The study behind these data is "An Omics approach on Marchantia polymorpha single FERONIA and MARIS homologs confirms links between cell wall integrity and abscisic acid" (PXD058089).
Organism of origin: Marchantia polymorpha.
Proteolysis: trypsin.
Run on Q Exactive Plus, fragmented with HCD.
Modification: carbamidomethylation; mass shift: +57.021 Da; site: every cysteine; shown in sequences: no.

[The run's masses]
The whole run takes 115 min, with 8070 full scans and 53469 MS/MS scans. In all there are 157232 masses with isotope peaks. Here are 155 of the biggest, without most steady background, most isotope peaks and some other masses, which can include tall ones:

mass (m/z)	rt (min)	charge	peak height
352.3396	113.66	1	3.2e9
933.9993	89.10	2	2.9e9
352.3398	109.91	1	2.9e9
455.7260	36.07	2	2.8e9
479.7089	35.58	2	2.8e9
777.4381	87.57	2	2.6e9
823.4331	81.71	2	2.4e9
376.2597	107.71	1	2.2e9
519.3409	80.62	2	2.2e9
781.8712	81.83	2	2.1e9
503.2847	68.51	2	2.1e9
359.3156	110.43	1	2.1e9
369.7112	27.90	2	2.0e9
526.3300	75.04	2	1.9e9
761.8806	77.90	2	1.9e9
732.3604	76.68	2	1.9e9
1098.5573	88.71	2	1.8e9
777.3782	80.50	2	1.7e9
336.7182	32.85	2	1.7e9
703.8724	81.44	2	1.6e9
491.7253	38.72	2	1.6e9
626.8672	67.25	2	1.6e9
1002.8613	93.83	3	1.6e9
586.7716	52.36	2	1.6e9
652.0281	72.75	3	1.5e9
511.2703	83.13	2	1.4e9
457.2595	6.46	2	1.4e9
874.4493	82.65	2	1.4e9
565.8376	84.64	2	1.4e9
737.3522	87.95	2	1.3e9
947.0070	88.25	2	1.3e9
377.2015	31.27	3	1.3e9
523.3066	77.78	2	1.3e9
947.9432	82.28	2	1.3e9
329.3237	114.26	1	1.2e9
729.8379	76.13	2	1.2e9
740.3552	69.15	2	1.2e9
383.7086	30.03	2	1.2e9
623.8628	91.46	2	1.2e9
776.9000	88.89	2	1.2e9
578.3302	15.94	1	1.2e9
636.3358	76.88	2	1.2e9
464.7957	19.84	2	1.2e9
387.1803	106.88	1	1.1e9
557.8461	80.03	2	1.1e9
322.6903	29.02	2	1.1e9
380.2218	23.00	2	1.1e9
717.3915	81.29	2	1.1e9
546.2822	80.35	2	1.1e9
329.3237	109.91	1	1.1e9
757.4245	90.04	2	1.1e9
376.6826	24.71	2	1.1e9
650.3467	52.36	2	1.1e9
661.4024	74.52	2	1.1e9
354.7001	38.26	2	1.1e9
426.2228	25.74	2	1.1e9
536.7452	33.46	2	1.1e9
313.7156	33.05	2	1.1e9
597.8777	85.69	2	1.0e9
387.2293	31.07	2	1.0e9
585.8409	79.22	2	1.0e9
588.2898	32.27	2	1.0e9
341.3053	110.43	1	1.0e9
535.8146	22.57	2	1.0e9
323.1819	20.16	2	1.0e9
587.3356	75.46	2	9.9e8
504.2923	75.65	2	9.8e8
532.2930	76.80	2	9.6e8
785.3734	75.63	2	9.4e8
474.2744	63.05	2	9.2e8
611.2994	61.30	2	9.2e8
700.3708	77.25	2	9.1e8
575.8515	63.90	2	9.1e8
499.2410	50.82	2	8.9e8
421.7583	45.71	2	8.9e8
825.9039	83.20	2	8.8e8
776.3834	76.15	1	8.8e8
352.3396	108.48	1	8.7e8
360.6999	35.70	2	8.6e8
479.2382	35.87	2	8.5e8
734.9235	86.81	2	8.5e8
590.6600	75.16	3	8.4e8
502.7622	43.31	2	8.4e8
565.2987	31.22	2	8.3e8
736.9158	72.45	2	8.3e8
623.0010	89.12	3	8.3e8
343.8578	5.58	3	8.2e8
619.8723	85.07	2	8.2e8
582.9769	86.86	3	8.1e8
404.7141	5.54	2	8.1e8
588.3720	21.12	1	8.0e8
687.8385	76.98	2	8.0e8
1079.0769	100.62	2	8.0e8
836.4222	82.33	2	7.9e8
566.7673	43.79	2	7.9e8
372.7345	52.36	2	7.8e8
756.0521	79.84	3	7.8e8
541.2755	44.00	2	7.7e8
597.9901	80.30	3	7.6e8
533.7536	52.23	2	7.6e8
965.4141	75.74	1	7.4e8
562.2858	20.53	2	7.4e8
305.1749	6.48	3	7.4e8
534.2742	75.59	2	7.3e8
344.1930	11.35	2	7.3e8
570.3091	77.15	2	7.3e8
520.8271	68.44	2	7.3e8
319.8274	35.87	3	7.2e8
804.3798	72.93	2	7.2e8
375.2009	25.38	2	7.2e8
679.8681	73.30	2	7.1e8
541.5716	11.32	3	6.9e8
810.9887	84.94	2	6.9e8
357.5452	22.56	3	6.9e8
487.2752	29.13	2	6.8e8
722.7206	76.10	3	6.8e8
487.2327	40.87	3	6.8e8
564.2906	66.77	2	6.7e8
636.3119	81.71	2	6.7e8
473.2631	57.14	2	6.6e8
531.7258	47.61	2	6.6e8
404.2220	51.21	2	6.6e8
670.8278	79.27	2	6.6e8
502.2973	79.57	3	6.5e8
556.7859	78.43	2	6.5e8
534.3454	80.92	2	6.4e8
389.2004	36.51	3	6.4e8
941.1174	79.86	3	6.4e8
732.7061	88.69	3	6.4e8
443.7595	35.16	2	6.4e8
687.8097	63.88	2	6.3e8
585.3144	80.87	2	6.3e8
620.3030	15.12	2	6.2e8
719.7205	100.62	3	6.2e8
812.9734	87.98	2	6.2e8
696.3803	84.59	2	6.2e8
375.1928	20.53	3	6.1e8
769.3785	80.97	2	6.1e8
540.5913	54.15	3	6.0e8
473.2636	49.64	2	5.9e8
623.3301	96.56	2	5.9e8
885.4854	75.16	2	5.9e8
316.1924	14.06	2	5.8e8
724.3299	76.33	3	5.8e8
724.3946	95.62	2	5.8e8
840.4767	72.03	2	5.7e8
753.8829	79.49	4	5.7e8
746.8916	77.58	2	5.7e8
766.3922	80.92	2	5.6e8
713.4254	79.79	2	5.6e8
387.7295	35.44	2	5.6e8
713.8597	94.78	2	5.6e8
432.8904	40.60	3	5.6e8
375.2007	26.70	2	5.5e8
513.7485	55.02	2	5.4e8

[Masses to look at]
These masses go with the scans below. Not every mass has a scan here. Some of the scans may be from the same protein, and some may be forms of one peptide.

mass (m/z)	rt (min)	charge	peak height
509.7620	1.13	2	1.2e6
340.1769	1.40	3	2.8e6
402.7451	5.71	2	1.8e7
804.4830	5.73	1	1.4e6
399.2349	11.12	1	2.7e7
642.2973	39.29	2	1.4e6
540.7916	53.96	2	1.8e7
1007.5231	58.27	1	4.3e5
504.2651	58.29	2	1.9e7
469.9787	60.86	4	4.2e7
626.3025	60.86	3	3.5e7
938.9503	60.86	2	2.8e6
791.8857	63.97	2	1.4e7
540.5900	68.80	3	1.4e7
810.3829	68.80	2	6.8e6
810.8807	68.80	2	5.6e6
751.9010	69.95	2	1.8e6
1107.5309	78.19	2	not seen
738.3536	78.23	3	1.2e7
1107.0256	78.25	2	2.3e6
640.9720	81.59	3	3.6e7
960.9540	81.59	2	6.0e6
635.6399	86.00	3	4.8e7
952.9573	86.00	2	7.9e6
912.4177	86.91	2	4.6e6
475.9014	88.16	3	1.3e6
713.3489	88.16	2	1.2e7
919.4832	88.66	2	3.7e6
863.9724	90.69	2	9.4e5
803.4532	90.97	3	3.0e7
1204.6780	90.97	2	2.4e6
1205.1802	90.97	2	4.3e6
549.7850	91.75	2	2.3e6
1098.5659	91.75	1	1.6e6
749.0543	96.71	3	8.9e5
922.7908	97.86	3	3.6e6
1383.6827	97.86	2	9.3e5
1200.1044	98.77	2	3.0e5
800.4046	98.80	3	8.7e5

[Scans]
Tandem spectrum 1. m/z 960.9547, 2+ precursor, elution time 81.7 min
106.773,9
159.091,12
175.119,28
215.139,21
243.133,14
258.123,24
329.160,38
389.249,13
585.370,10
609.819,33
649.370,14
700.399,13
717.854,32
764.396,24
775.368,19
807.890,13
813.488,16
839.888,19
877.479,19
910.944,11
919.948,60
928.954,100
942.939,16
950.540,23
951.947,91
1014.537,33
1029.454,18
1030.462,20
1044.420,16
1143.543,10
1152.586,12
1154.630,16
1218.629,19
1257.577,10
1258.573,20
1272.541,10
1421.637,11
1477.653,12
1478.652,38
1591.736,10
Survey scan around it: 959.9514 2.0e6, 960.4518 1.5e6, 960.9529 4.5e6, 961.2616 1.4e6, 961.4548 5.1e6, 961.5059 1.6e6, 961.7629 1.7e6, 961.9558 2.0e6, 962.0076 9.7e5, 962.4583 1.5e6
Top hit: ELEDTDGFHIDM[Oxidation]ITLR (99%)
From: TPM domain-containing protein (AXG93_1842s1090, A0A176WGG9)
Assigned peaks:
- prec-CH4SO²⁺, 928.95
- prec-H2O²⁺, 951.95
- y10²⁺, 609.82
- y8, 1014.54
- y12²⁺, 717.85
- y1, 175.12
- y6, 764.40
- y8-CH4SO, 950.54
- a2, 215.14
- y13²⁺, 775.37
- y7, 877.48
- y10, 1218.63
- y14²⁺, 839.89
- y10-CH4SO, 1154.63
- b9, 1044.42
- y5, 649.37
- b2, 243.13
- y14-CH4SO²⁺, 807.89
- y6-CH4SO, 700.40
- y3, 389.25
- y5-CH4SO, 585.37
- b11, 1272.54

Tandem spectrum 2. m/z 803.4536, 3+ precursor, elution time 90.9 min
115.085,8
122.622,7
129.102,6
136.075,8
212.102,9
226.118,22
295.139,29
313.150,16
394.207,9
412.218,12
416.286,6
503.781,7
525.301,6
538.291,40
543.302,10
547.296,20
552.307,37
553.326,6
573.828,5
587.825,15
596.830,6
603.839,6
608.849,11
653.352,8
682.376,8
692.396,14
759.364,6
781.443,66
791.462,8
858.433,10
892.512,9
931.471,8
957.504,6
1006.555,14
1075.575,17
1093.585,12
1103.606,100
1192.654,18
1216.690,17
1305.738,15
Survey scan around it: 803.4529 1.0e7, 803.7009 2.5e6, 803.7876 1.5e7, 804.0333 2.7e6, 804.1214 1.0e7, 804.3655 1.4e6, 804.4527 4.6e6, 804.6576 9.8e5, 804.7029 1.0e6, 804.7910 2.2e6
Top hit: KPVDIEVPQSVLPNTVFEAVVK (99%)
From: Cytochrome f (petA, P06246)
Assigned peaks:
- y10, 1103.61
- b7, 781.44
- b10-H2O²⁺, 538.29
- y10²⁺, 552.31
- PQS-H2O internal, 295.14
- PQ internal, 226.12
- b10²⁺, 547.30
- b11, 1192.65
- b10-H2O, 1075.58
- y11, 1216.69
- PQS internal, 313.15
- b11-H2O²⁺, 587.83
- b12, 1305.74
- y6, 692.40
- b9, 1006.56
- b10, 1093.59
- VPQS internal, 412.22
- y11²⁺, 608.85
- y10-H2O²⁺, 543.30
- PN internal, 212.10
- y8, 892.51
- PVDIEV internal, 653.35
- b6, 682.38
- y7, 791.46
- b9²⁺, 503.78
- b11²⁺, 596.83
- y1-H2O, 129.10
- PQSVL internal, 525.30
- y4, 416.29

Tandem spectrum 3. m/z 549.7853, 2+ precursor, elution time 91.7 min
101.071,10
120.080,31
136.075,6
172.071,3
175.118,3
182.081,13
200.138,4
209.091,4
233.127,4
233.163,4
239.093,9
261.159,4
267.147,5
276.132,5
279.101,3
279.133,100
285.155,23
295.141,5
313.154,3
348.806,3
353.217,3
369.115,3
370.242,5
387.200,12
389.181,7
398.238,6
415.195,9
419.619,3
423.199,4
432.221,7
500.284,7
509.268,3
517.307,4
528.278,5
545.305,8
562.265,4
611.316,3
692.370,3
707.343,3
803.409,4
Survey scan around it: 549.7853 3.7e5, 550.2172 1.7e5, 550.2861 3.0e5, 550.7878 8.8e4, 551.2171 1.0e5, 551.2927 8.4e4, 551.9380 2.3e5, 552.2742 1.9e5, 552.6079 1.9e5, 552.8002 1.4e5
Top hit: IGNLFFQPY (99%)
From: Cytochrome f (petA, P06246)
Assigned peaks:
- y2, 279.13
- Imm-F, 120.08
- b3, 285.16
- y1, 182.08
- Imm-Q, 101.07
- b5, 545.31
- y3-H2O, 389.18
- GNLF internal, 432.22
- b4, 398.24
- Imm-Y, 136.08
- FQ internal, 276.13
- b3-H2O, 267.15
- b5-NH3, 528.28
- a4, 370.24
- FF internal, 295.14
- a5, 517.31
- LF internal, 261.16
- LF-CO internal, 233.16
- FFQ internal, 423.20
- b7-NH3, 803.41
- GN internal, 172.07
- b6, 692.37

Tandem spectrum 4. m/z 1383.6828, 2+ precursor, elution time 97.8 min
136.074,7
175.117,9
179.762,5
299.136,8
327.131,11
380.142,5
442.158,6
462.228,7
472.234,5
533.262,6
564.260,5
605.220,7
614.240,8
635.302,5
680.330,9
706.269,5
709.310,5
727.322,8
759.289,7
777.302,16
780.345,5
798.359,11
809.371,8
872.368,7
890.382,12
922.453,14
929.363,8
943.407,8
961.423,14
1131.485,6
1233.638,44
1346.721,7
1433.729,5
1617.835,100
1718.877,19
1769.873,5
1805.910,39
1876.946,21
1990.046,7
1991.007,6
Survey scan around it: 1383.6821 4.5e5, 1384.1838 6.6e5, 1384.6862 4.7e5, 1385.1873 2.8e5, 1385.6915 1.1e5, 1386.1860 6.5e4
Top hit: YYYDTALASTPSSLPTILEFATADR (99%)
From: Amidohydrolase-related domain-containing protein (Mp_7g01790, A0AAF6BV55)
Assigned peaks:
- y15, 1617.84
- y11, 1233.64
- y17, 1805.91
- y18, 1876.95
- y16, 1718.88
- b6, 777.30
- y8, 922.45
- b8, 961.42
- b7, 890.38
- b2, 327.13
- y6, 680.33
- y1, 175.12
- y7, 809.37
- b8-H2O, 943.41
- a2, 299.14
- Imm-Y, 136.07
- y4, 462.23
- y19, 1990.05
- b4, 605.22
- y12, 1346.72
- b6-H2O, 759.29
- b7-H2O, 872.37
- b10-H2O, 1131.49
- y5, 533.26
- YYD internal, 442.16
- YDT internal, 380.14
- b5, 706.27

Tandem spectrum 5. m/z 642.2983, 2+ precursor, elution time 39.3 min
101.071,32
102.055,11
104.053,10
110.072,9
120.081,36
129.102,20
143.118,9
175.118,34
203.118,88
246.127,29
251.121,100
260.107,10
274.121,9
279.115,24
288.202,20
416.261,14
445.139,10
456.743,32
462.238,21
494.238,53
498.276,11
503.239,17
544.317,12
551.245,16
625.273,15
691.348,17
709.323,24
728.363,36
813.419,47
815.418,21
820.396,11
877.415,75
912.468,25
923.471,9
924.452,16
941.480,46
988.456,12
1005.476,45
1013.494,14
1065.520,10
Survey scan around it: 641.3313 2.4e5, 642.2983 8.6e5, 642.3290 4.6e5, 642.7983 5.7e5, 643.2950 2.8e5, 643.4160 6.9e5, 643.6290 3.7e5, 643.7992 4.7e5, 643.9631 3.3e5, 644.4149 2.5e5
Top hit: FMQGEM[Oxidation]QQLR (99%)
From: Uncharacterized protein (AXG93_59s1240, A0A176W2L7)
Assigned peaks:
- a2, 251.12
- y7, 877.42
- y8-H2O²⁺, 494.24
- y7-CH4SO, 813.42
- y8-CH4SO, 941.48
- y8, 1005.48
- Imm-F, 120.08
- y1, 175.12
- Imm-Q, 101.07
- b2, 279.12
- y2, 288.20
- y8²⁺, 503.24
- y5, 691.35
- y3, 416.26
- y4, 544.32
- y8-NH3, 988.46
- Imm-E, 102.06
- y6, 820.40
- Imm-M, 104.05
- MQ internal, 260.11

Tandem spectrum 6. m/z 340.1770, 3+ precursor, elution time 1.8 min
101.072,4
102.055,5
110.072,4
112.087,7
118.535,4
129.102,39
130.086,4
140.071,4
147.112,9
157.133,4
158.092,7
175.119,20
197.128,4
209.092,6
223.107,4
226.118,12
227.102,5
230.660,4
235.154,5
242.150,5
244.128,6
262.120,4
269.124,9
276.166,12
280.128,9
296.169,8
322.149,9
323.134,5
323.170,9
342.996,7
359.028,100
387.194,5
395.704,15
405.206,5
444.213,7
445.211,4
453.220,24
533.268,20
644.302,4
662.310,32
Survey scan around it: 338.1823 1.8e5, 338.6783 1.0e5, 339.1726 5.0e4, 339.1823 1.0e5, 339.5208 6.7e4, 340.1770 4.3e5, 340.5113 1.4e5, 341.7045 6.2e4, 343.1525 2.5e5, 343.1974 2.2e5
Top hit: IDKEQETR (99%)
From: Uncharacterized protein (AXG93_59s1240, A0A176W2L7)
Assigned peaks:
- y5, 662.31
- y7²⁺, 453.22
- y1, 175.12
- y4, 533.27
- y6²⁺, 395.70
- y2, 276.17
- y1-NH3, 158.09
- Imm-R-NH3, 112.09
- y7-H2O²⁺, 444.21
- Imm-E, 102.06
- y3, 405.21
- y3-H2O, 387.19
- y5-H2O, 644.30
- Imm-Q, 101.07

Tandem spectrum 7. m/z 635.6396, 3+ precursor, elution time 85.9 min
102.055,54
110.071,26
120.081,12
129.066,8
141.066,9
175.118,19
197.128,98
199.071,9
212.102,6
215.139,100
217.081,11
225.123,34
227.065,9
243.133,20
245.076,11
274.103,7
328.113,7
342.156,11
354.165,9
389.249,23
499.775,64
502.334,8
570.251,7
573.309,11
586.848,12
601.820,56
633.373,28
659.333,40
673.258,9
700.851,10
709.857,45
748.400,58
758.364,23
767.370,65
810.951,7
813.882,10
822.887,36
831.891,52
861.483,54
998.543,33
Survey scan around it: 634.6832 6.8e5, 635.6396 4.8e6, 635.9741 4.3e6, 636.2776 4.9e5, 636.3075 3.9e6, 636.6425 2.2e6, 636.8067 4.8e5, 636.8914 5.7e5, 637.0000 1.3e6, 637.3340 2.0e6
Relative to scan 1, this peptide measures about 16.00 Da lighter. Shared peaks include that scan's b2, y1 and y3. Shifted by that mass, divided by the ion's charge: that scan's y5 to 633.37, y6 to 748.40, y7 to 861.48, y8 to 998.54, y10²⁺ to 601.82.
Top hit: ELEDTDGFHIDMITLR (99%)
From: TPM domain-containing protein (AXG93_1842s1090, A0A176WGG9)
Assigned peaks:
- a2, 215.14
- y13²⁺, 767.37
- y8²⁺, 499.78
- y6, 748.40
- y10²⁺, 601.82
- a1, 102.06
- y7, 861.48
- y14²⁺, 831.89
- y12²⁺, 709.86
- y11²⁺, 659.33
- y14-H2O²⁺, 822.89
- b2-H2O, 225.12
- y8, 998.54
- y5, 633.37
- Imm-H, 110.07
- y3, 389.25
- y13-H2O²⁺, 758.36
- b2, 243.13
- y1, 175.12
- Imm-F, 120.08
- DT internal, 217.08
- GFH internal, 342.16
- ED internal, 245.08
- y9²⁺, 573.31
- y12-H2O²⁺, 700.85
- b3-H2O, 354.17
- ED-H2O internal, 227.07
- DT-H2O internal, 199.07
- y4, 502.33
- TDG internal, 274.10

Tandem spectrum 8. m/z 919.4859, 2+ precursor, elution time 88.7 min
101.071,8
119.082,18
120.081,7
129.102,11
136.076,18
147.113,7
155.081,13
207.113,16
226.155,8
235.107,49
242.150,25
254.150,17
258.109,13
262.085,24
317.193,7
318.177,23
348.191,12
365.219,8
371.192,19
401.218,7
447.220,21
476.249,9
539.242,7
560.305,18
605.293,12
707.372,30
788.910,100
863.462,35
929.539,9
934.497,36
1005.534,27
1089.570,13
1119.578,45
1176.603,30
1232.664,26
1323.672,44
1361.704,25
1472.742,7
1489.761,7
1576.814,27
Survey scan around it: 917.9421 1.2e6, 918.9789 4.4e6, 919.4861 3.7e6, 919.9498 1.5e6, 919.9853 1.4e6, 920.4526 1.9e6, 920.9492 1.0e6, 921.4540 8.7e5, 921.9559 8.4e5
Top hit: YALQELNAAGVFLEGNK picked at isotope +1 (90%)
From: Amidohydrolase-related domain-containing protein (Mp_7g01790, A0AAF6BV55)
Assigned peaks:
- b2, 235.11
- y11, 1119.58
- y9, 934.50
- y8, 863.46
- y6, 707.37
- y10, 1005.53
- y12, 1232.66
- LQ internal, 242.15
- y13, 1361.70
- y3, 318.18
- y4, 447.22
- LQE internal, 371.19
- y5, 560.31
- Imm-Y, 136.08
- a2, 207.11
- QE internal, 258.11
- b3, 348.19
- b5, 605.29
- y1-H2O, 129.10
- b4, 476.25
- Imm-Q, 101.07
- y1, 147.11
- Imm-F, 120.08
- y14, 1489.76
- y14-NH3, 1472.74

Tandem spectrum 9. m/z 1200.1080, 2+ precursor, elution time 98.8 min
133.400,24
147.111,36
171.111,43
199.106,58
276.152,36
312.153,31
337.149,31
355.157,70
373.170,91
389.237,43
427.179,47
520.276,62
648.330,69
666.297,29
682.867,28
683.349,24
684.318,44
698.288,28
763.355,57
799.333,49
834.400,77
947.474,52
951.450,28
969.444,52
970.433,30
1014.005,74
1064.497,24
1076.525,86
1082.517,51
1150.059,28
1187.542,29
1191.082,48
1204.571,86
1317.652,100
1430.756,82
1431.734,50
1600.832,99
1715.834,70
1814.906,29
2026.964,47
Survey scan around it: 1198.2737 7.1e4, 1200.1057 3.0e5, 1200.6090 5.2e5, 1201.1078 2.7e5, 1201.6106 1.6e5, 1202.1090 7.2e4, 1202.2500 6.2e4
Top hit: TPSSPDVDGLLLQEIADQMLEK (99%)
From: serine C-palmitoyltransferase (MARPO_0025s0004, A0A2R6XB09)
Assigned peaks:
- y11, 1317.65
- y14, 1600.83
- b4, 373.17
- y10, 1204.57
- y9, 1076.53
- y12, 1430.76
- y7, 834.40
- y18²⁺, 1014.01
- b4-H2O, 355.16
- y5, 648.33
- y4, 520.28
- b2, 199.11
- y6, 763.36
- y8, 947.47
- b10, 969.44
- b11, 1082.52
- b8, 799.33
- prec-H2O²⁺, 1191.08
- PDVD internal, 427.18
- b7, 684.32
- a2, 171.11
- y3, 389.24
- y1, 147.11
- y2, 276.15
- PDV internal, 312.15
- y16, 1814.91
- y10-NH3, 1187.54
- b7-H2O, 666.30
- b10-H2O, 951.45
- b11-H2O, 1064.50

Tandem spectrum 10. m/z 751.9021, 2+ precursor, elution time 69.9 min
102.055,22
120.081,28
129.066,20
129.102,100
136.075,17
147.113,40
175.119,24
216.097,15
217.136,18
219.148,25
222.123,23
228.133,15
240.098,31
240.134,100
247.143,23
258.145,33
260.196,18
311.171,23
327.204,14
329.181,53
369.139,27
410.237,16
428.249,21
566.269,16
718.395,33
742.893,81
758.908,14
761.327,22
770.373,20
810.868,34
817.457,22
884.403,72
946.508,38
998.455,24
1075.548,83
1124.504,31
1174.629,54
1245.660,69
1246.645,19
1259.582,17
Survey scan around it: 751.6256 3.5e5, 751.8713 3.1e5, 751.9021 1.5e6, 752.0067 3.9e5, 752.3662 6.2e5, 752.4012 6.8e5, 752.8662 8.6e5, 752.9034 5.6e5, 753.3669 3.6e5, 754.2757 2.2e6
Top hit: EKAVEEVSEELLK (99%)
From: Uncharacterized protein (AXG93_59s1240, A0A176W2L7)
Assigned peaks:
- b2-H2O, 240.13
- y1-H2O, 129.10
- y9, 1075.55
- prec-H2O²⁺, 742.89
- y11, 1245.66
- y10, 1174.63
- b3, 329.18
- y1, 147.11
- y8, 946.51
- b2, 258.15
- y6, 718.40
- b3-H2O, 311.17
- a1, 102.06
- y7, 817.46
- b4, 428.25
- y2, 260.20
- b4-H2O, 410.24

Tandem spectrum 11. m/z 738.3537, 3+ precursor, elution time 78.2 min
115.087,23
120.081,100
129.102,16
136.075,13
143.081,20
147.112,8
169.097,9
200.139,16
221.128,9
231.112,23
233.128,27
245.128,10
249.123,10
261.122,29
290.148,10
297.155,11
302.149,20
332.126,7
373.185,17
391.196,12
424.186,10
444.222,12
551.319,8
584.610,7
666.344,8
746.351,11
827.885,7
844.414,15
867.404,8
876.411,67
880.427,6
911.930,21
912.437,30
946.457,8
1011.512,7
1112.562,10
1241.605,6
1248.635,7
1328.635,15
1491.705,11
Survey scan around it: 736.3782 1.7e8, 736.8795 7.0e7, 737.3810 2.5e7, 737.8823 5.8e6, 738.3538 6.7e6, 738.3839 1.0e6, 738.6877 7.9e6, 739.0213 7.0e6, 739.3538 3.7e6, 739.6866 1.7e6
Top hit: AAFTAPYYSETVM[Oxidation]VDEFKK (99%)
From: Amidohydrolase-related domain-containing protein (Mp_7g01790, A0AAF6BV55)
Assigned peaks:
- Imm-F, 120.08
- y14²⁺, 876.41
- y15²⁺+i, 912.44
- PY internal, 261.12
- PY-CO internal, 233.13
- FT-H2O internal, 231.11
- a2, 115.09
- y15²⁺, 911.93
- b2, 143.08
- b4-H2O, 373.19
- y1-H2O, 129.10
- y14-CH4SO²⁺, 844.41
- y11, 1328.64
- Imm-Y, 136.08
- b5-H2O, 444.22
- b4, 391.20
- y12, 1491.71
- y12²⁺, 746.35
- PYY internal, 424.19
- y9, 1112.56
- FT internal, 249.12
- b3, 290.15
- AP internal, 169.10
- FT-CO internal, 221.13
- y1, 147.11
- b8-H2O, 867.40
- y5, 666.34
- y4, 551.32
- y13²⁺, 827.89
- y8, 1011.51
- y10, 1241.61

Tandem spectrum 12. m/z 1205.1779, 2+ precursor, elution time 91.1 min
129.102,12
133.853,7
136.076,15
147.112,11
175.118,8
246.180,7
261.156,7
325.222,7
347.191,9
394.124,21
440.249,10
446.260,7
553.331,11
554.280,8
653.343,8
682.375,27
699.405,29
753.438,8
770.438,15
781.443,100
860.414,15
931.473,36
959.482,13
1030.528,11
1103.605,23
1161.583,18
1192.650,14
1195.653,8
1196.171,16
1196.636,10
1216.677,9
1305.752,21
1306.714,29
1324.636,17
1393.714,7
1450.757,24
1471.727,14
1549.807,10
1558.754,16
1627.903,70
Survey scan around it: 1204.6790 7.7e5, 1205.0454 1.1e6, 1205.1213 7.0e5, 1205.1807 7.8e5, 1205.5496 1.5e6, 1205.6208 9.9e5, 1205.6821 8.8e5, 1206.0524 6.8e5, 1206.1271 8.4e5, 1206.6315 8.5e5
Top hit: KPVDIEVPQSVLPNTVFEAVVK picked at isotope +1 (90%)
From: Cytochrome f (petA, P06246)
Assigned peaks:
- b7, 781.44
- y15, 1627.90
- b6, 682.38
- y10, 1103.61
- b11, 1192.65
- y1-H2O, 129.10
- b5, 553.33
- y1, 147.11
- b4, 440.25
- PVDIE internal, 554.28
- PVDIEV internal, 653.34
- b3, 325.22
- y2, 246.18

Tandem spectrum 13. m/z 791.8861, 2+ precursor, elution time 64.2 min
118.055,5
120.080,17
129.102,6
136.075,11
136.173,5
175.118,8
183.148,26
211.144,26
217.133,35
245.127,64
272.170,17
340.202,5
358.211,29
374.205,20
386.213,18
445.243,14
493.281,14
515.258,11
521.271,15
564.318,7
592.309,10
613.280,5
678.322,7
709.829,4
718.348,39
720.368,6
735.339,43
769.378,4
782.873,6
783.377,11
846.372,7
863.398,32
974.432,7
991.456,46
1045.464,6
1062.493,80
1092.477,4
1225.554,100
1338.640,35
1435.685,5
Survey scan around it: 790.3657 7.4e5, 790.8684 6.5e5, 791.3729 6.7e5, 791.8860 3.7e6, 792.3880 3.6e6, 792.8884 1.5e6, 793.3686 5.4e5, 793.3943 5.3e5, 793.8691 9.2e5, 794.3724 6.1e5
Top hit: FPIYAQQGYENPR (99%)
From: Cytochrome f (petA, P06246)
Assigned peaks:
- y10, 1225.55
- y9, 1062.49
- b2, 245.13
- y8, 991.46
- y6, 735.34
- y12²⁺, 718.35
- a2, 217.13
- y11, 1338.64
- y7, 863.40
- b3, 358.21
- PI internal, 211.14
- PI-CO internal, 183.15
- PIY internal, 374.21
- y3, 386.21
- y2, 272.17
- Imm-F, 120.08
- b4, 521.27
- PIYA internal, 445.24
- a4, 493.28
- Imm-Y, 136.08
- y4, 515.26
- prec-H2O²⁺+i, 783.38
- b5, 592.31
- y1, 175.12
- a5, 564.32
- y5, 678.32
- y7-NH3, 846.37
- y8-NH3, 974.43
- b6, 720.37
- prec-H2O²⁺, 782.87
- y9-NH3, 1045.46
- y10²⁺, 613.28
- y12, 1435.69
- b3-H2O, 340.20
- y12-NH3²⁺, 709.83

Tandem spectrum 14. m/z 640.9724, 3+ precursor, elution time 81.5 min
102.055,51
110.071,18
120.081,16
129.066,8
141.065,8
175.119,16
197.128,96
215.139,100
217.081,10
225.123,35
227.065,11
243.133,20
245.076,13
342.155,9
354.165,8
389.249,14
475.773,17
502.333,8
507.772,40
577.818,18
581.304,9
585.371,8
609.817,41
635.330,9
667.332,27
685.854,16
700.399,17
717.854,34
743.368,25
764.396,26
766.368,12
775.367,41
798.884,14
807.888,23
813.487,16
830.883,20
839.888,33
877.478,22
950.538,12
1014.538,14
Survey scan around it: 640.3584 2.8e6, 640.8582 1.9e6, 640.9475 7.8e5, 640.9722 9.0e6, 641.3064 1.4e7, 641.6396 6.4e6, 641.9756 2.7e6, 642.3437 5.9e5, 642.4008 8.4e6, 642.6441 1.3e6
Same neutral mass as scan 1, in a different charge state and at about the same time. Shared peaks include scan 1's y3, y6, y7, y8, y10²⁺, y12²⁺, y13²⁺ and y14²⁺.
Top hit: ELEDTDGFHIDM[Oxidation]ITLR (99%)
From: TPM domain-containing protein (AXG93_1842s1090, A0A176WGG9)
Assigned peaks:
- a2, 215.14
- a1, 102.06
- y13²⁺, 775.37
- y10²⁺, 609.82
- y8²⁺, 507.77
- b2-H2O, 225.12
- y12²⁺, 717.85
- y14²⁺, 839.89
- y11²⁺, 667.33
- y6, 764.40
- y13-CH4SO²⁺, 743.37
- y14-CH4SO²⁺, 807.89
- y7, 877.48
- y14-H2O²⁺, 830.88
- b2, 243.13
- Imm-H, 110.07
- y10-CH4SO²⁺, 577.82
- y8-CH4SO²⁺, 475.77
- y6-CH4SO, 700.40
- y12-CH4SO²⁺, 685.85
- y1, 175.12
- Imm-F, 120.08
- y8, 1014.54
- y3, 389.25
- ED internal, 245.08
- y13-H2O²⁺, 766.37
- y8-CH4SO, 950.54
- ED-H2O internal, 227.07
- DT internal, 217.08
- GFH internal, 342.16
- y11-CH4SO²⁺, 635.33
- y9²⁺, 581.30
- y5-CH4SO, 585.37
- y4, 502.33
- b3-H2O, 354.17

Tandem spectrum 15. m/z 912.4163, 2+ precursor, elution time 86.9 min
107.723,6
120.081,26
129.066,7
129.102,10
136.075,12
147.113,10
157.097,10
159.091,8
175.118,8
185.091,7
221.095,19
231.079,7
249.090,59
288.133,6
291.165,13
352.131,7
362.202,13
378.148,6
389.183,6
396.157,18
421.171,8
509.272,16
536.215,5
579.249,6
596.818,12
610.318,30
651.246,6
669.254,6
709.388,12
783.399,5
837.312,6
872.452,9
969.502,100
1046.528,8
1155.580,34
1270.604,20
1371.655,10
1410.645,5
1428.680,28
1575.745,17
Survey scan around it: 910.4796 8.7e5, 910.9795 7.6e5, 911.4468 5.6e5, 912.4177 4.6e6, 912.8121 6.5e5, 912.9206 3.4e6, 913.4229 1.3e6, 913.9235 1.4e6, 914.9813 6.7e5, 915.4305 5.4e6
Top hit: M[Oxidation]TFGTDWPYVTFAGSK (99%)
From: Amidohydrolase-related domain-containing protein (Mp_7g01790, A0AAF6BV55)
Assigned peaks:
- y9, 969.50
- b2, 249.09
- y10, 1155.58
- y6, 610.32
- y13, 1428.68
- Imm-F, 120.08
- y11, 1270.60
- a2, 221.10
- b3, 396.16
- y14, 1575.75
- y5, 509.27
- y4, 362.20
- y3, 291.17
- y7, 709.39
- Imm-Y, 136.08
- y1, 147.11
- y12, 1371.66
- y1-H2O, 129.10
- y8, 872.45
- FGTD internal, 421.17
- Imm-W, 159.09
- b2-H2O, 231.08
- b2-CH4SO, 185.09
- AG internal, 129.07
- b6, 669.25
- b6-H2O, 651.25
- b4-CH4SO, 389.18
- b3-H2O, 378.15
- b5-H2O, 536.22

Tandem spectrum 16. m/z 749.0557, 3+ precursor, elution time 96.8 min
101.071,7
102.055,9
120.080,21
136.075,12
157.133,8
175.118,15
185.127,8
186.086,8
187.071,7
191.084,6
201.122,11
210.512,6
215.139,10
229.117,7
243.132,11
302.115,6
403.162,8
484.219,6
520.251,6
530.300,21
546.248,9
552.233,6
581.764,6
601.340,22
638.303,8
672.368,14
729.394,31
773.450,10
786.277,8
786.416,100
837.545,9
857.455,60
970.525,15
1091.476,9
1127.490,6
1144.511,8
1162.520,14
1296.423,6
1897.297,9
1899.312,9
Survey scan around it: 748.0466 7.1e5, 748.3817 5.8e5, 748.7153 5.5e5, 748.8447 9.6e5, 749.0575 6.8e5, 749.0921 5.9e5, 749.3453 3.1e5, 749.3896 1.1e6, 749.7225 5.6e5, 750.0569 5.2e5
Top hit: MSTTVAELEEALLAGGAAANAVR (99%)
From: Uncharacterized protein (AXG93_59s1240, A0A176W2L7)
Assigned peaks:
- y9, 786.42
- y10, 857.46
- y8, 729.39
- y6, 601.34
- y5, 530.30
- y1, 175.12
- y11, 970.53
- b11, 1162.52
- y7, 672.37
- EL internal, 243.13
- TV internal, 201.12
- EL-CO internal, 215.14
- Imm-E, 102.06
- b10, 1091.48
- AL internal, 185.13
- AN internal, 186.09
- AL-CO internal, 157.13
- b11-H2O, 1144.51
- b4-H2O, 403.16
- b5, 520.25
- b3-H2O, 302.12
- a2, 191.08

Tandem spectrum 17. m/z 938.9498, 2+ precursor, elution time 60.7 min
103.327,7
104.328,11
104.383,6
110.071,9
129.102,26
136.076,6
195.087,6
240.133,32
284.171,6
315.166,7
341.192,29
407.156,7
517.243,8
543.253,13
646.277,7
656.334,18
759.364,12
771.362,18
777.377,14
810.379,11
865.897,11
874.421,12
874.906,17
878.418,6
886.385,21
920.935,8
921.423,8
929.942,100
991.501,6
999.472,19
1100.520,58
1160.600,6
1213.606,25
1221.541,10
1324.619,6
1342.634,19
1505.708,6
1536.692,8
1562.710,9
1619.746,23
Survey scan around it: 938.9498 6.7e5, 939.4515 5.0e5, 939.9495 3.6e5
Top hit: EKGGYEITIDDISDGHK (99%)
From: Cytochrome f (petA, P06246)
Assigned peaks:
- prec-H2O²⁺, 929.94
- y10, 1100.52
- b2-H2O, 240.13
- y3, 341.19
- y1-H2O, 129.10
- y11, 1213.61
- y15, 1619.75
- y8, 886.39
- y12, 1342.63
- y9, 999.47
- y6, 656.33
- y7, 771.36
- b7, 777.38
- y5, 543.25
- b7-H2O, 759.36
- y16²⁺, 874.42
- b16²⁺, 865.90
- y15²⁺, 810.38
- b11, 1221.54
- y14, 1562.71
- Imm-H, 110.07
- b14, 1536.69
- b5-H2O, 517.24
- b3, 315.17
- GGYE internal, 407.16
- b6-H2O, 646.28
- b8, 878.42
- y13, 1505.71
- y2, 284.17
- b9, 991.50
- GH internal, 195.09
- Imm-Y, 136.08
- y12-H2O, 1324.62

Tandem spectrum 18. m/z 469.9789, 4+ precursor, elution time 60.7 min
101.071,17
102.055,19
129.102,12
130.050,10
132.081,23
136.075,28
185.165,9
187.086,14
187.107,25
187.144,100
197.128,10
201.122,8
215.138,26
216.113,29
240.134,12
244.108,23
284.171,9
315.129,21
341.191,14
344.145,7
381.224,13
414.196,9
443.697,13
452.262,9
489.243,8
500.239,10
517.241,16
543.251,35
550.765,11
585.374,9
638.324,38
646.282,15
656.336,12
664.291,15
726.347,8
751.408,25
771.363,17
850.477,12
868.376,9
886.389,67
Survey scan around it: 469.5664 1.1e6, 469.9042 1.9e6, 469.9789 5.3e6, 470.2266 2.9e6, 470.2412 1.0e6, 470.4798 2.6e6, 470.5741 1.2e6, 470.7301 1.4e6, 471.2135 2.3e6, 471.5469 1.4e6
The same neutral mass as scan 17, at another charge and at about the same time. Recurring here: that scan's y2, y3, y5, y6, y7 and y8.
Top hit: EKGGYEITIDDISDGHK (99%)
From: Cytochrome f (petA, P06246)
Assigned peaks:
- IT-CO internal, 187.14
- y8, 886.39
- y6-H2O, 638.32
- y5, 543.25
- Imm-Y, 136.08
- IT internal, 215.14
- a1, 102.06
- y7, 771.36
- b5-H2O, 517.24
- b6, 664.29
- b6-H2O, 646.28
- y3, 341.19
- y8²⁺, 443.70
- y6, 656.34
- y1-H2O, 129.10
- b2-H2O, 240.13
- y10²⁺, 550.77
- y9²⁺, 500.24
- IT-H2O internal, 197.13
- y8-H2O, 868.38
- y2, 284.17
- IS internal, 201.12
- IDD internal, 344.15
Looks chimeric with: GWDAQVLGEAPHK [z=3] - b2 244.11, y3 381.22, y4 452.26, y7 751.41, y8 850.48

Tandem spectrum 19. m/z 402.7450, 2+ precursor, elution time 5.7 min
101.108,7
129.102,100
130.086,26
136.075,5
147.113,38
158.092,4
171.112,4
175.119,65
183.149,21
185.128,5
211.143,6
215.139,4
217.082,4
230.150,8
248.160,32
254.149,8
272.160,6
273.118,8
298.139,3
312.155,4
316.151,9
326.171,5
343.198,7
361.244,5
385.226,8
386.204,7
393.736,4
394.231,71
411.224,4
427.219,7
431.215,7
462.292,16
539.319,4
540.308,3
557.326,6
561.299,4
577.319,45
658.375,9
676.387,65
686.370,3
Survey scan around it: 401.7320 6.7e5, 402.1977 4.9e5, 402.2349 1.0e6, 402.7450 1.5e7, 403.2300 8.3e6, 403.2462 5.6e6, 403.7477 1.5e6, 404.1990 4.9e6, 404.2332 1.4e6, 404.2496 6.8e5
Top hit: KVDTLTK (99%)
From: Uncharacterized protein (AXG93_59s1240, A0A176W2L7)
Assigned peaks:
- y1-H2O, 129.10
- prec-NH3²⁺, 394.23
- y6, 676.39
- y5, 577.32
- y1, 147.11
- y2, 248.16
- y1-NH3, 130.09
- y4, 462.29
- VDT internal, 316.15
- b6, 658.38
- y2-H2O, 230.15
- b3, 343.20
- a1, 101.11
- DTLT internal, 431.22
- b4-NH3, 427.22
- b5, 557.33
- b2-NH3, 211.14
- y3, 361.24
- b3-NH3, 326.17
- DT internal, 217.08
- prec-H2O²⁺, 393.74
- TL internal, 215.14
- b5-H2O, 539.32
- VDT-H2O internal, 298.14

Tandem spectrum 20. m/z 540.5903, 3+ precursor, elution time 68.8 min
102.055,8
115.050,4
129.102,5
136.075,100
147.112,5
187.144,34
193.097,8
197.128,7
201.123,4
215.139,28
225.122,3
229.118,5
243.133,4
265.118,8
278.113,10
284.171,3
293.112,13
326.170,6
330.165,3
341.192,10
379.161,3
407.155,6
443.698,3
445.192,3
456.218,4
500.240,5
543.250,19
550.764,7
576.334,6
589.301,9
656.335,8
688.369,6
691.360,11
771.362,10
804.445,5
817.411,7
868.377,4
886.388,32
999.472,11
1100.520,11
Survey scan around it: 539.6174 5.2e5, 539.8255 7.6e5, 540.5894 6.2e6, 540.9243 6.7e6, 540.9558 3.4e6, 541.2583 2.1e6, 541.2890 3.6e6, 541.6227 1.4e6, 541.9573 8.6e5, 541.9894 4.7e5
Relative to scan 17, the neutral mass is about 257.14 Da lighter. Shared peaks include scan 17's y2, y3, y5, y6, y7, y8, y9 and y10.
Top hit: GGYEITIDDISDGHK (99%)
From: Cytochrome f (petA, P06246)
Assigned peaks:
- Imm-Y, 136.08
- IT-CO internal, 187.14
- y8, 886.39
- IT internal, 215.14
- y5, 543.25
- YE internal, 293.11
- y10, 1100.52
- y9, 999.47
- y7, 771.36
- y3, 341.19
- b3, 278.11
- YE-CO internal, 265.12
- y6, 656.34
- Imm-E, 102.06
- IT-H2O internal, 197.13
- y10²⁺, 550.76
- b4, 407.16
- y9²⁺, 500.24
- ID internal, 229.12
- y1, 147.11
- y1-H2O, 129.10
- b2, 115.05
- EI internal, 243.13
- y8-H2O, 868.38
- y4, 456.22
- IS internal, 201.12
- a4, 379.16
- y8²⁺, 443.70
- TID internal, 330.17
- y2, 284.17
- TIDD internal, 445.19
- EI-H2O internal, 225.12
Looks chimeric with: KLESMVELDSTLQK [z=3] - y5 576.33, b5 589.30, b6 688.37, y6 691.36, y7 804.45, b7 817.41

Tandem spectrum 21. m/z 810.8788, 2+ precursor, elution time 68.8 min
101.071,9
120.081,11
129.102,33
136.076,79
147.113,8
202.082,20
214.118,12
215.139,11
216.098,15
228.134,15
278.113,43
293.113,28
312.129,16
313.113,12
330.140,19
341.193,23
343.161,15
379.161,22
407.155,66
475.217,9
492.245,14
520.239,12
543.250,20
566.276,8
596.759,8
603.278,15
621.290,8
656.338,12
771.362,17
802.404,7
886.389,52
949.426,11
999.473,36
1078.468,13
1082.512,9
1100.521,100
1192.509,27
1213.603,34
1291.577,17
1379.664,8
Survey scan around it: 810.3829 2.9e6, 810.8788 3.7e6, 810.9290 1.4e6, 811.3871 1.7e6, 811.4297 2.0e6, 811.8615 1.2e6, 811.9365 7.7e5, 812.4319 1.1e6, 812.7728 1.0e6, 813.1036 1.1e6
Top hit: GGYEITIDDISDGHK picked at isotope +1 (99%)
From: Cytochrome f (petA, P06246)
Assigned peaks:
- y10, 1100.52
- Imm-Y, 136.08
- b4, 407.16
- y8, 886.39
- b3, 278.11
- y9, 999.47
- y11, 1213.60
- y1-H2O, 129.10
- YE internal, 293.11
- y3, 341.19
- a4, 379.16
- y5, 543.25
- y7, 771.36
- b6-H2O, 603.28
- a5, 492.25
- y6, 656.34
- b5, 520.24
- IT internal, 215.14
- y10-H2O, 1082.51
- y1, 147.11
- b6, 621.29

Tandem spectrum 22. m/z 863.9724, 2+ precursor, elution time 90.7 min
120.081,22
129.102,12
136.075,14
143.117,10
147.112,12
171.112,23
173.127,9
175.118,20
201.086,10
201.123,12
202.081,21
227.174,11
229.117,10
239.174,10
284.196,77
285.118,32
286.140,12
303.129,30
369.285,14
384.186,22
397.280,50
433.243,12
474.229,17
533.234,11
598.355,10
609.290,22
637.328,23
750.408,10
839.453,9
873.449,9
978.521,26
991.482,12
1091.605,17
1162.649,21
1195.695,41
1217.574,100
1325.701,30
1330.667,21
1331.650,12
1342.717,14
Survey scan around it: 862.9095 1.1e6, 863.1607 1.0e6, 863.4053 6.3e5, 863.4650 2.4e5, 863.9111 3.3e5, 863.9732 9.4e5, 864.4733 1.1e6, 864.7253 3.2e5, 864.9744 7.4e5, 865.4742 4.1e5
Top hit: AVLILPEGFELAPSDR (90%)
From: Cytochrome f (petA, P06246)
Assigned peaks:
- y11, 1217.57
- b3, 284.20
- b4, 397.28
- b2, 171.11
- Imm-F, 120.08
- y11²⁺, 609.29
- y12, 1330.67
- y1, 175.12
- y4, 474.23
- a4, 369.29
- y9, 991.48
- LI internal, 227.17
- a2, 143.12

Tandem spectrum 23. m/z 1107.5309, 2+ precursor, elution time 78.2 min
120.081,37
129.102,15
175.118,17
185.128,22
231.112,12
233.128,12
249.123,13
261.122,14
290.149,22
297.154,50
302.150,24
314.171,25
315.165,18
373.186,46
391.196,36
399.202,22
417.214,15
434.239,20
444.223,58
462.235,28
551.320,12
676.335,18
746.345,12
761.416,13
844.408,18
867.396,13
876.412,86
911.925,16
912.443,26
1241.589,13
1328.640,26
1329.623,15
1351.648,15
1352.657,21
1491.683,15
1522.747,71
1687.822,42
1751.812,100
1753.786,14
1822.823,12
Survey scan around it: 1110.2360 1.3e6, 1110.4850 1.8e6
Top hit: AAFTAPYYSETVM[Oxidation]VDEFKK picked at isotope +1 (90%)
From: Amidohydrolase-related domain-containing protein (Mp_7g01790, A0AAF6BV55)
Assigned peaks:
- y14, 1751.81
- y14²⁺, 876.41
- b5-H2O, 444.22
- b4-H2O, 373.19
- y14-CH4SO, 1687.82
- Imm-F, 120.08
- b4, 391.20
- b5, 462.24
- y11, 1328.64
- y7, 912.44
- b3, 290.15
- a5, 434.24
- y14-CH4SO²⁺, 844.41
- y15²⁺, 911.93
- y12, 1491.68
- y1-H2O, 129.10
- FTAP internal, 417.21
- PY internal, 261.12
- b8-H2O, 867.40
- y10, 1241.59
- FT internal, 249.12
- y15, 1822.82
- y4, 551.32
- y12²⁺, 746.35
- FT-H2O internal, 231.11
- PY-CO internal, 233.13

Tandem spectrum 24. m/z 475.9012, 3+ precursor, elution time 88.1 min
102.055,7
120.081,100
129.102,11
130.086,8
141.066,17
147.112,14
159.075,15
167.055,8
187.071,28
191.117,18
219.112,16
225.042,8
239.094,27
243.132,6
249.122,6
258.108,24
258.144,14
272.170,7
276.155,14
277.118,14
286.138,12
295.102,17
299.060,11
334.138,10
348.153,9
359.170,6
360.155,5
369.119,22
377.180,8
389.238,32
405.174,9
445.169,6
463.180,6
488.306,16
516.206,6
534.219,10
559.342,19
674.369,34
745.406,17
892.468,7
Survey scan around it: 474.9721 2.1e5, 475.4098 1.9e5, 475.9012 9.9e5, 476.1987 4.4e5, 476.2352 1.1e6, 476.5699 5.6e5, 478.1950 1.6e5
Top hit: ADAFEFADAVLEK (99%)
From: TPM domain-containing protein (AXG93_1842s1090, A0A176WGG9)
Assigned peaks:
- Imm-F, 120.08
- y6, 674.37
- y3, 389.24
- b2, 187.07
- b3, 258.11
- y5, 559.34
- AF-CO internal, 191.12
- y7, 745.41
- y4, 488.31
- AF internal, 219.11
- a2, 159.08
- y2-H2O, 258.14
- y1, 147.11
- FE internal, 277.12
- y2, 276.16
- DAV internal, 286.14
- y1-H2O, 129.10
- b5, 534.22
- DAF internal, 334.14
- b4, 405.17
- AFE internal, 348.15
- y1-NH3, 130.09
- a4, 377.18
- y8, 892.47
- Imm-E, 102.06
- b5-H2O, 516.21
- LE internal, 243.13
- FE-CO internal, 249.12
- DAFE internal, 463.18

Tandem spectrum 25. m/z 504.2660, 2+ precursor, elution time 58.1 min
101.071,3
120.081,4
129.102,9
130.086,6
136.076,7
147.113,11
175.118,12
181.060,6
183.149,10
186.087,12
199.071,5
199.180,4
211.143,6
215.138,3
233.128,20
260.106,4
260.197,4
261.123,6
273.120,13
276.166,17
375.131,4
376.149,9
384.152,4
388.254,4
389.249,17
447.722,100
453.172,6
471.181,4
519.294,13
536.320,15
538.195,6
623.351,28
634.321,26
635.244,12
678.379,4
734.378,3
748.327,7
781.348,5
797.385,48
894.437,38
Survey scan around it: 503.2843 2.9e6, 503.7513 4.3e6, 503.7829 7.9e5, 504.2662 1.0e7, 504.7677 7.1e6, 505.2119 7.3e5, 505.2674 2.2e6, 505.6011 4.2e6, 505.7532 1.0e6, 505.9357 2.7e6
Top hit: IPYDMQIK (99%)
From: Cytochrome f (petA, P06246)
Assigned peaks:
- y7²⁺, 447.72
- y6, 797.39
- y7, 894.44
- y5, 634.32
- PY-CO internal, 233.13
- y4, 519.29
- PYDMQ internal, 635.24
- y1, 147.11
- a2, 183.15
- PYD internal, 376.15
- y1-H2O, 129.10
- Imm-Y, 136.08
- b6, 748.33
- y1-NH3, 130.09
- PY internal, 261.12
- b2, 211.14
- YDMQ internal, 538.20
- DMQ internal, 375.13
- y2, 260.20
- y3, 388.25
- MQ internal, 260.11
- Imm-Q, 101.07

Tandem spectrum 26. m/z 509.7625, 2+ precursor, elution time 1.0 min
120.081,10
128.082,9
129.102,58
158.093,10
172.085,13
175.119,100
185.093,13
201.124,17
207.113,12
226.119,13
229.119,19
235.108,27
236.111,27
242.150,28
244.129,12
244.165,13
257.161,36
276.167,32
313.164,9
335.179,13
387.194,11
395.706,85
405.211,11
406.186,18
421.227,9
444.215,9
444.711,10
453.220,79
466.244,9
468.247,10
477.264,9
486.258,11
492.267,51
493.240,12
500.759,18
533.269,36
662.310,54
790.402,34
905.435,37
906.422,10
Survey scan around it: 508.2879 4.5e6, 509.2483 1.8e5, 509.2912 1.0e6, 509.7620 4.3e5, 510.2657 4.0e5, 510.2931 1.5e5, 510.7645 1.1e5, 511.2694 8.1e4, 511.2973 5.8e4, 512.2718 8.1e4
Same neutral mass as scan 6, in a different charge state. Shared peaks include scan 6's y1, y2, y3, y4, y5, y6²⁺ and y7²⁺.
Top hit: IDKEQETR (99%)
From: Uncharacterized protein (AXG93_59s1240, A0A176W2L7)
Assigned peaks:
- y1, 175.12
- y6²⁺, 395.71
- y7²⁺, 453.22
- y5, 662.31
- y7, 905.44
- y4, 533.27
- y6, 790.40
- y2, 276.17
- b2, 229.12
- prec-H2O²⁺, 500.76
- a2, 201.12
- DK internal, 244.13
- y3, 405.21
- y3-H2O, 387.19
- b4, 486.26
- y1-NH3, 158.09
- b4-H2O, 468.25
- y7-NH3²⁺, 444.71
- y7-H2O²⁺, 444.22

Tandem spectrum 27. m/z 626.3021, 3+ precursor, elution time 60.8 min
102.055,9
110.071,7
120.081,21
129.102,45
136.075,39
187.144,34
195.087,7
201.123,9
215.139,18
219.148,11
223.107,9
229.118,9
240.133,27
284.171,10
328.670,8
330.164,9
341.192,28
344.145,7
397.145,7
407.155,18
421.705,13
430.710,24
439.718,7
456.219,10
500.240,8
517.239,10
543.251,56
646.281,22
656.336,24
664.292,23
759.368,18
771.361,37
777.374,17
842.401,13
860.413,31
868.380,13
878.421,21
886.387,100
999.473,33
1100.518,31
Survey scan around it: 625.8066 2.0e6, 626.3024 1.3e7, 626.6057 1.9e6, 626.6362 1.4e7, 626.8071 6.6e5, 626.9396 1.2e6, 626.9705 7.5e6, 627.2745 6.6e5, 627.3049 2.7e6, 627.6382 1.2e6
Same neutral mass as scan 17, in a different charge state and at about the same time. The peaks in common include scan 17's y2, y3, y5, y6, y7, y8, y9 and y10.
Top hit: EKGGYEITIDDISDGHK (99%)
From: Cytochrome f (petA, P06246)
Assigned peaks:
- y8, 886.39
- y5, 543.25
- y1-H2O, 129.10
- Imm-Y, 136.08
- y7, 771.36
- IT-CO internal, 187.14
- y9, 999.47
- b8-H2O, 860.41
- y10, 1100.52
- y3, 341.19
- b2-H2O, 240.13
- b8-H2O²⁺, 430.71
- y6, 656.34
- b6, 664.29
- b6-H2O, 646.28
- b8, 878.42
- IT internal, 215.14
- b7-H2O, 759.37
- GGYE internal, 407.16
- b7, 777.37
- y8-H2O, 868.38
- y2, 284.17
- y4, 456.22
- b5-H2O, 517.24
- IS internal, 201.12
- ID internal, 229.12
- TID internal, 330.16
- a1, 102.06
- y9²⁺, 500.24
- y6²⁺, 328.67
- IDD internal, 344.15
- Imm-H, 110.07
- b8²⁺, 439.72
- SDGH internal, 397.15
- GH internal, 195.09

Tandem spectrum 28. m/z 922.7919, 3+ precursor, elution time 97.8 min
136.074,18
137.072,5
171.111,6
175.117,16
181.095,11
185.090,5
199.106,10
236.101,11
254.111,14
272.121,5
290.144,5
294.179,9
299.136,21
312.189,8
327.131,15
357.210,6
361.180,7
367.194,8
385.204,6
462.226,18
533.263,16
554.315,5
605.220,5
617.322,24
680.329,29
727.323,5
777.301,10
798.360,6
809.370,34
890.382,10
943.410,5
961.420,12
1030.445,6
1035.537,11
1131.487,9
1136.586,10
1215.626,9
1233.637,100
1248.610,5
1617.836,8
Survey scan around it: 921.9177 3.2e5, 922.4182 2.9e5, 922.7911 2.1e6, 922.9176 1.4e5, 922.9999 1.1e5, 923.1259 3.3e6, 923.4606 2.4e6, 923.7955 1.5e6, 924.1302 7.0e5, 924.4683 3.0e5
Same neutral mass as scan 4, at another charge and at about the same time. Shared peaks include that scan's b8, y1, y4, y5, y6, y7, y11 and y15.
Top hit: YYYDTALASTPSSLPTILEFATADR (99%)
From: Amidohydrolase-related domain-containing protein (Mp_7g01790, A0AAF6BV55)
Assigned peaks:
- y11, 1233.64
- y7, 809.37
- y6, 680.33
- y11²⁺, 617.32
- a2, 299.14
- Imm-Y, 136.07
- y4, 462.23
- y5, 533.26
- y1, 175.12
- b2, 327.13
- PSS-H2O internal, 254.11
- b8, 961.42
- y9, 1035.54
- y3²⁺, 181.10
- b7, 890.38
- TP internal, 199.11
- y10, 1136.59
- b6, 777.30
- y11-H2O, 1215.63
- LPT-H2O internal, 294.18
- b10-H2O, 1131.49
- y15, 1617.84
- LPT internal, 312.19
- y3, 361.18
- PSSL internal, 385.20
- b9-H2O, 1030.45
- TALA internal, 357.21
- TP-CO internal, 171.11
- y2, 290.14
- PSS internal, 272.12
- PTILE internal, 554.32
- PS internal, 185.09
- b4, 605.22
- b8-H2O, 943.41

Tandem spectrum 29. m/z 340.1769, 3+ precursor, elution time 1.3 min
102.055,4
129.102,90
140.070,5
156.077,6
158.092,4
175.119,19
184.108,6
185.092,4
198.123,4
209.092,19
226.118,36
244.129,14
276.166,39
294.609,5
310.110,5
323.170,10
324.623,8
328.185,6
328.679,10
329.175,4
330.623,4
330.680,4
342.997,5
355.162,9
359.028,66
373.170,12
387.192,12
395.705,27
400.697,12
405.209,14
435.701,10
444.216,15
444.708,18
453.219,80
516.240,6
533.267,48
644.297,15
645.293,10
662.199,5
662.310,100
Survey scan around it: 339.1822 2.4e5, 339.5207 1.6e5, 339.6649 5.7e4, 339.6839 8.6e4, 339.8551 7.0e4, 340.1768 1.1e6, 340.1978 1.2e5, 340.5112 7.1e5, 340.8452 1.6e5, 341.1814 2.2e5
Same precursor as scan 6. Shared peaks include that scan's y1, y2, y3, y4, y5, y6²⁺ and y7²⁺.
Top hit: IDKEQETR (99%)
From: Uncharacterized protein (AXG93_59s1240, A0A176W2L7)
Assigned peaks:
- y5, 662.31
- y7²⁺, 453.22
- y4, 533.27
- y2, 276.17
- y6²⁺, 395.71
- y1, 175.12
- y7-NH3²⁺, 444.71
- y5-H2O, 644.30
- y7-H2O²⁺, 444.22
- DK internal, 244.13
- y3, 405.21
- DKE internal, 373.17
- DKE-H2O internal, 355.16
- y4-NH3, 516.24
- Imm-E, 102.06
- y1-NH3, 158.09

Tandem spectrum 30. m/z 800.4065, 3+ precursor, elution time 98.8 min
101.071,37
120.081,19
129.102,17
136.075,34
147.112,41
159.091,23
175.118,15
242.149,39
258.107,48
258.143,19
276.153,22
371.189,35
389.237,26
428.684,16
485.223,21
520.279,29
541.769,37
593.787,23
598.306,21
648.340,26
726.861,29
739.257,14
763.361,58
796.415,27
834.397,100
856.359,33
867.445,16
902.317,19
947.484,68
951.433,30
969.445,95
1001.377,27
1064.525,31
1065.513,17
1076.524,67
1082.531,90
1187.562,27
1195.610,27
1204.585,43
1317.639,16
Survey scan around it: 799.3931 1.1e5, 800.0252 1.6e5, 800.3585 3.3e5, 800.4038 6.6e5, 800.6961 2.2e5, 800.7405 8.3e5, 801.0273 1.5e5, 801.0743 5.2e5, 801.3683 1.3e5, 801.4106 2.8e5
Same neutral mass as scan 9, at another charge and at about the same time. Recurring here: scan 9's y3, y4, y5, y6, y7, y8, y9 and y10.
Top hit: TPSSPDVDGLLLQEIADQMLEK (99%)
From: serine C-palmitoyltransferase (MARPO_0025s0004, A0A2R6XB09)
Assigned peaks:
- y7, 834.40
- b10, 969.45
- b11, 1082.53
- y8, 947.48
- y9, 1076.52
- y6, 763.36
- QE internal, 258.11
- y10, 1204.59
- y1, 147.11
- LQ internal, 242.15
- Imm-Q, 101.07
- LQE internal, 371.19
- b9, 856.36
- b11-H2O, 1064.53
- b10-H2O, 951.43
- y4, 520.28
- y10-NH3, 1187.56
- b12, 1195.61
- y3, 389.24
- y5, 648.34
- y10-H2O²⁺, 593.79
- y2, 276.15
- a3, 258.14
- y1-H2O, 129.10

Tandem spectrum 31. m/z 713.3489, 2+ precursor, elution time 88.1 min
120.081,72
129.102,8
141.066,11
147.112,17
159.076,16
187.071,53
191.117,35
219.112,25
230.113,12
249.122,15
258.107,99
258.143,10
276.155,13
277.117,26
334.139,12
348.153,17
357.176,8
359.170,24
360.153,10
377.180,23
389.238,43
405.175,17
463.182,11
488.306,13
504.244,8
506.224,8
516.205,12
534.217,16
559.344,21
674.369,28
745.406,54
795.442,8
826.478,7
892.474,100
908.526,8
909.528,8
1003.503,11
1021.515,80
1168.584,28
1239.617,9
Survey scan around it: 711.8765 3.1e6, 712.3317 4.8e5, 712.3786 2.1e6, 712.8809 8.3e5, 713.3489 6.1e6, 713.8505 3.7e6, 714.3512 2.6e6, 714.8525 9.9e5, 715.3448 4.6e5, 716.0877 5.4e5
The same neutral mass as scan 24, in a different charge state and at about the same time. The peaks in common include scan 24's y1, y2, y3, y4, y5, y6, y7 and y8.
Top hit: ADAFEFADAVLEK (99%)
From: TPM domain-containing protein (AXG93_1842s1090, A0A176WGG9)
Assigned peaks:
- y8, 892.47
- b3, 258.11
- y9, 1021.52
- Imm-F, 120.08
- y7, 745.41
- b2, 187.07
- y3, 389.24
- AF-CO internal, 191.12
- y6, 674.37
- y10, 1168.58
- FE internal, 277.12
- AF internal, 219.11
- a4, 377.18
- y5, 559.34
- y1, 147.11
- b4, 405.18
- AFE internal, 348.15
- a2, 159.08
- b5, 534.22
- FE-CO internal, 249.12
- y2, 276.16
- y4, 488.31
- a3, 230.11
- b5-H2O, 516.21
- DAF internal, 334.14
- DAFE internal, 463.18
- y9-H2O, 1003.50
- y2-H2O, 258.14
- y11, 1239.62
- y1-H2O, 129.10
- a5, 506.22
- ADAV internal, 357.18

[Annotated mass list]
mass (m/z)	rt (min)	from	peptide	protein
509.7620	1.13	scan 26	IDKEQETR	Uncharacterized protein (A0A176W2L7)
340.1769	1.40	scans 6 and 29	IDKEQETR	Uncharacterized protein (A0A176W2L7)
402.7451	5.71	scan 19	KVDTLTK	Uncharacterized protein (A0A176W2L7)
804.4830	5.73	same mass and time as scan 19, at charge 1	KVDTLTK	Uncharacterized protein (A0A176W2L7)
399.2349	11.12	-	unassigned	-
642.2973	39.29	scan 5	FMQGEM[Oxidation]QQLR	Uncharacterized protein (A0A176W2L7)
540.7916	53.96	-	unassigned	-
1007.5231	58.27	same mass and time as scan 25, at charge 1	IPYDMQIK	petA
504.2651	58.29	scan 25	IPYDMQIK	petA
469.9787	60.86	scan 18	EKGGYEITIDDISDGHK	petA
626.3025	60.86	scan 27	EKGGYEITIDDISDGHK	petA
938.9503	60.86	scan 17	EKGGYEITIDDISDGHK	petA
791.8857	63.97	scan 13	FPIYAQQGYENPR	petA
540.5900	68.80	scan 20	GGYEITIDDISDGHK	petA
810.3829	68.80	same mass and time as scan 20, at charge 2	GGYEITIDDISDGHK	petA
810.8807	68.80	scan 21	GGYEITIDDISDGHK picked at isotope +1	petA
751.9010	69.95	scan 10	EKAVEEVSEELLK	Uncharacterized protein (A0A176W2L7)
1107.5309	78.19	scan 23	AAFTAPYYSETVM[Oxidation]VDEFKK picked at isotope +1	Amidohydrolase-related domain-containing protein (A0AAF6BV55)
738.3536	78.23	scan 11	AAFTAPYYSETVM[Oxidation]VDEFKK	Amidohydrolase-related domain-containing protein (A0AAF6BV55)
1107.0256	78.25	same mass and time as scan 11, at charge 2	AAFTAPYYSETVM[Oxidation]VDEFKK	Amidohydrolase-related domain-containing protein (A0AAF6BV55)
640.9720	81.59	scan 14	ELEDTDGFHIDM[Oxidation]ITLR	TPM domain-containing protein (A0A176WGG9)
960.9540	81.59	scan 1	ELEDTDGFHIDM[Oxidation]ITLR	TPM domain-containing protein (A0A176WGG9)
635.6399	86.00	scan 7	ELEDTDGFHIDMITLR	TPM domain-containing protein (A0A176WGG9)
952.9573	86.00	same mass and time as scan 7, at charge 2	ELEDTDGFHIDMITLR	TPM domain-containing protein (A0A176WGG9)
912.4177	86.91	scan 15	M[Oxidation]TFGTDWPYVTFAGSK	Amidohydrolase-related domain-containing protein (A0AAF6BV55)
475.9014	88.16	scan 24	ADAFEFADAVLEK	TPM domain-containing protein (A0A176WGG9)
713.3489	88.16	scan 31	ADAFEFADAVLEK	TPM domain-containing protein (A0A176WGG9)
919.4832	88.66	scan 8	YALQELNAAGVFLEGNK picked at isotope +1	Amidohydrolase-related domain-containing protein (A0AAF6BV55)
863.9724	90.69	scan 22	AVLILPEGFELAPSDR	petA
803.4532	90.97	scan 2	KPVDIEVPQSVLPNTVFEAVVK	petA
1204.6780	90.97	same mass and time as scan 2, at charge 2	KPVDIEVPQSVLPNTVFEAVVK	petA
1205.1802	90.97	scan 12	KPVDIEVPQSVLPNTVFEAVVK picked at isotope +1	petA
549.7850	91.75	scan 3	IGNLFFQPY	petA
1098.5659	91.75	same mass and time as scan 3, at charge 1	IGNLFFQPY	petA
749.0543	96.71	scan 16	MSTTVAELEEALLAGGAAANAVR	Uncharacterized protein (A0A176W2L7)
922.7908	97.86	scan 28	YYYDTALASTPSSLPTILEFATADR	Amidohydrolase-related domain-containing protein (A0AAF6BV55)
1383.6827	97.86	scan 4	YYYDTALASTPSSLPTILEFATADR	Amidohydrolase-related domain-containing protein (A0AAF6BV55)
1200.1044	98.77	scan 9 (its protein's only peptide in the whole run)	TPSSPDVDGLLLQEIADQMLEK	serine C-palmitoyltransferase (A0A2R6XB09) (rests on one peptide)
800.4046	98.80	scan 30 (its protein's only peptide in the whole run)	TPSSPDVDGLLLQEIADQMLEK	serine C-palmitoyltransferase (A0A2R6XB09) (rests on one peptide)

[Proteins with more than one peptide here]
- Scans 1, 7, 14, 24 and 31: 2 peptides of TPM domain-containing protein (AXG93_1842s1090, A0A176WGG9). These scans cover residues 108-123 and 129-141 of its 272 residues.
- Scans 2, 3, 12, 13, 17, 18, 20, 21, 22, 25 and 27: 7 peptides of Cytochrome f (petA, P06246). These scans cover residues 36-48, 64-93, 108-123, 132-140 and 221-237 of its 320 residues.
- Scans 4, 8, 11, 15, 23 and 28: 4 peptides of Amidohydrolase-related domain-containing protein (Mp_7g01790, A0AAF6BV55). These scans cover residues 140-156 and 244-303 of its 338 residues.
- Scans 5, 6, 10, 16, 19, 26 and 29: 5 peptides of Uncharacterized protein (AXG93_59s1240, A0A176W2L7). These scans cover residues 108-120, 269-291, 348-357, 568-574 and 599-606 of its 652 residues.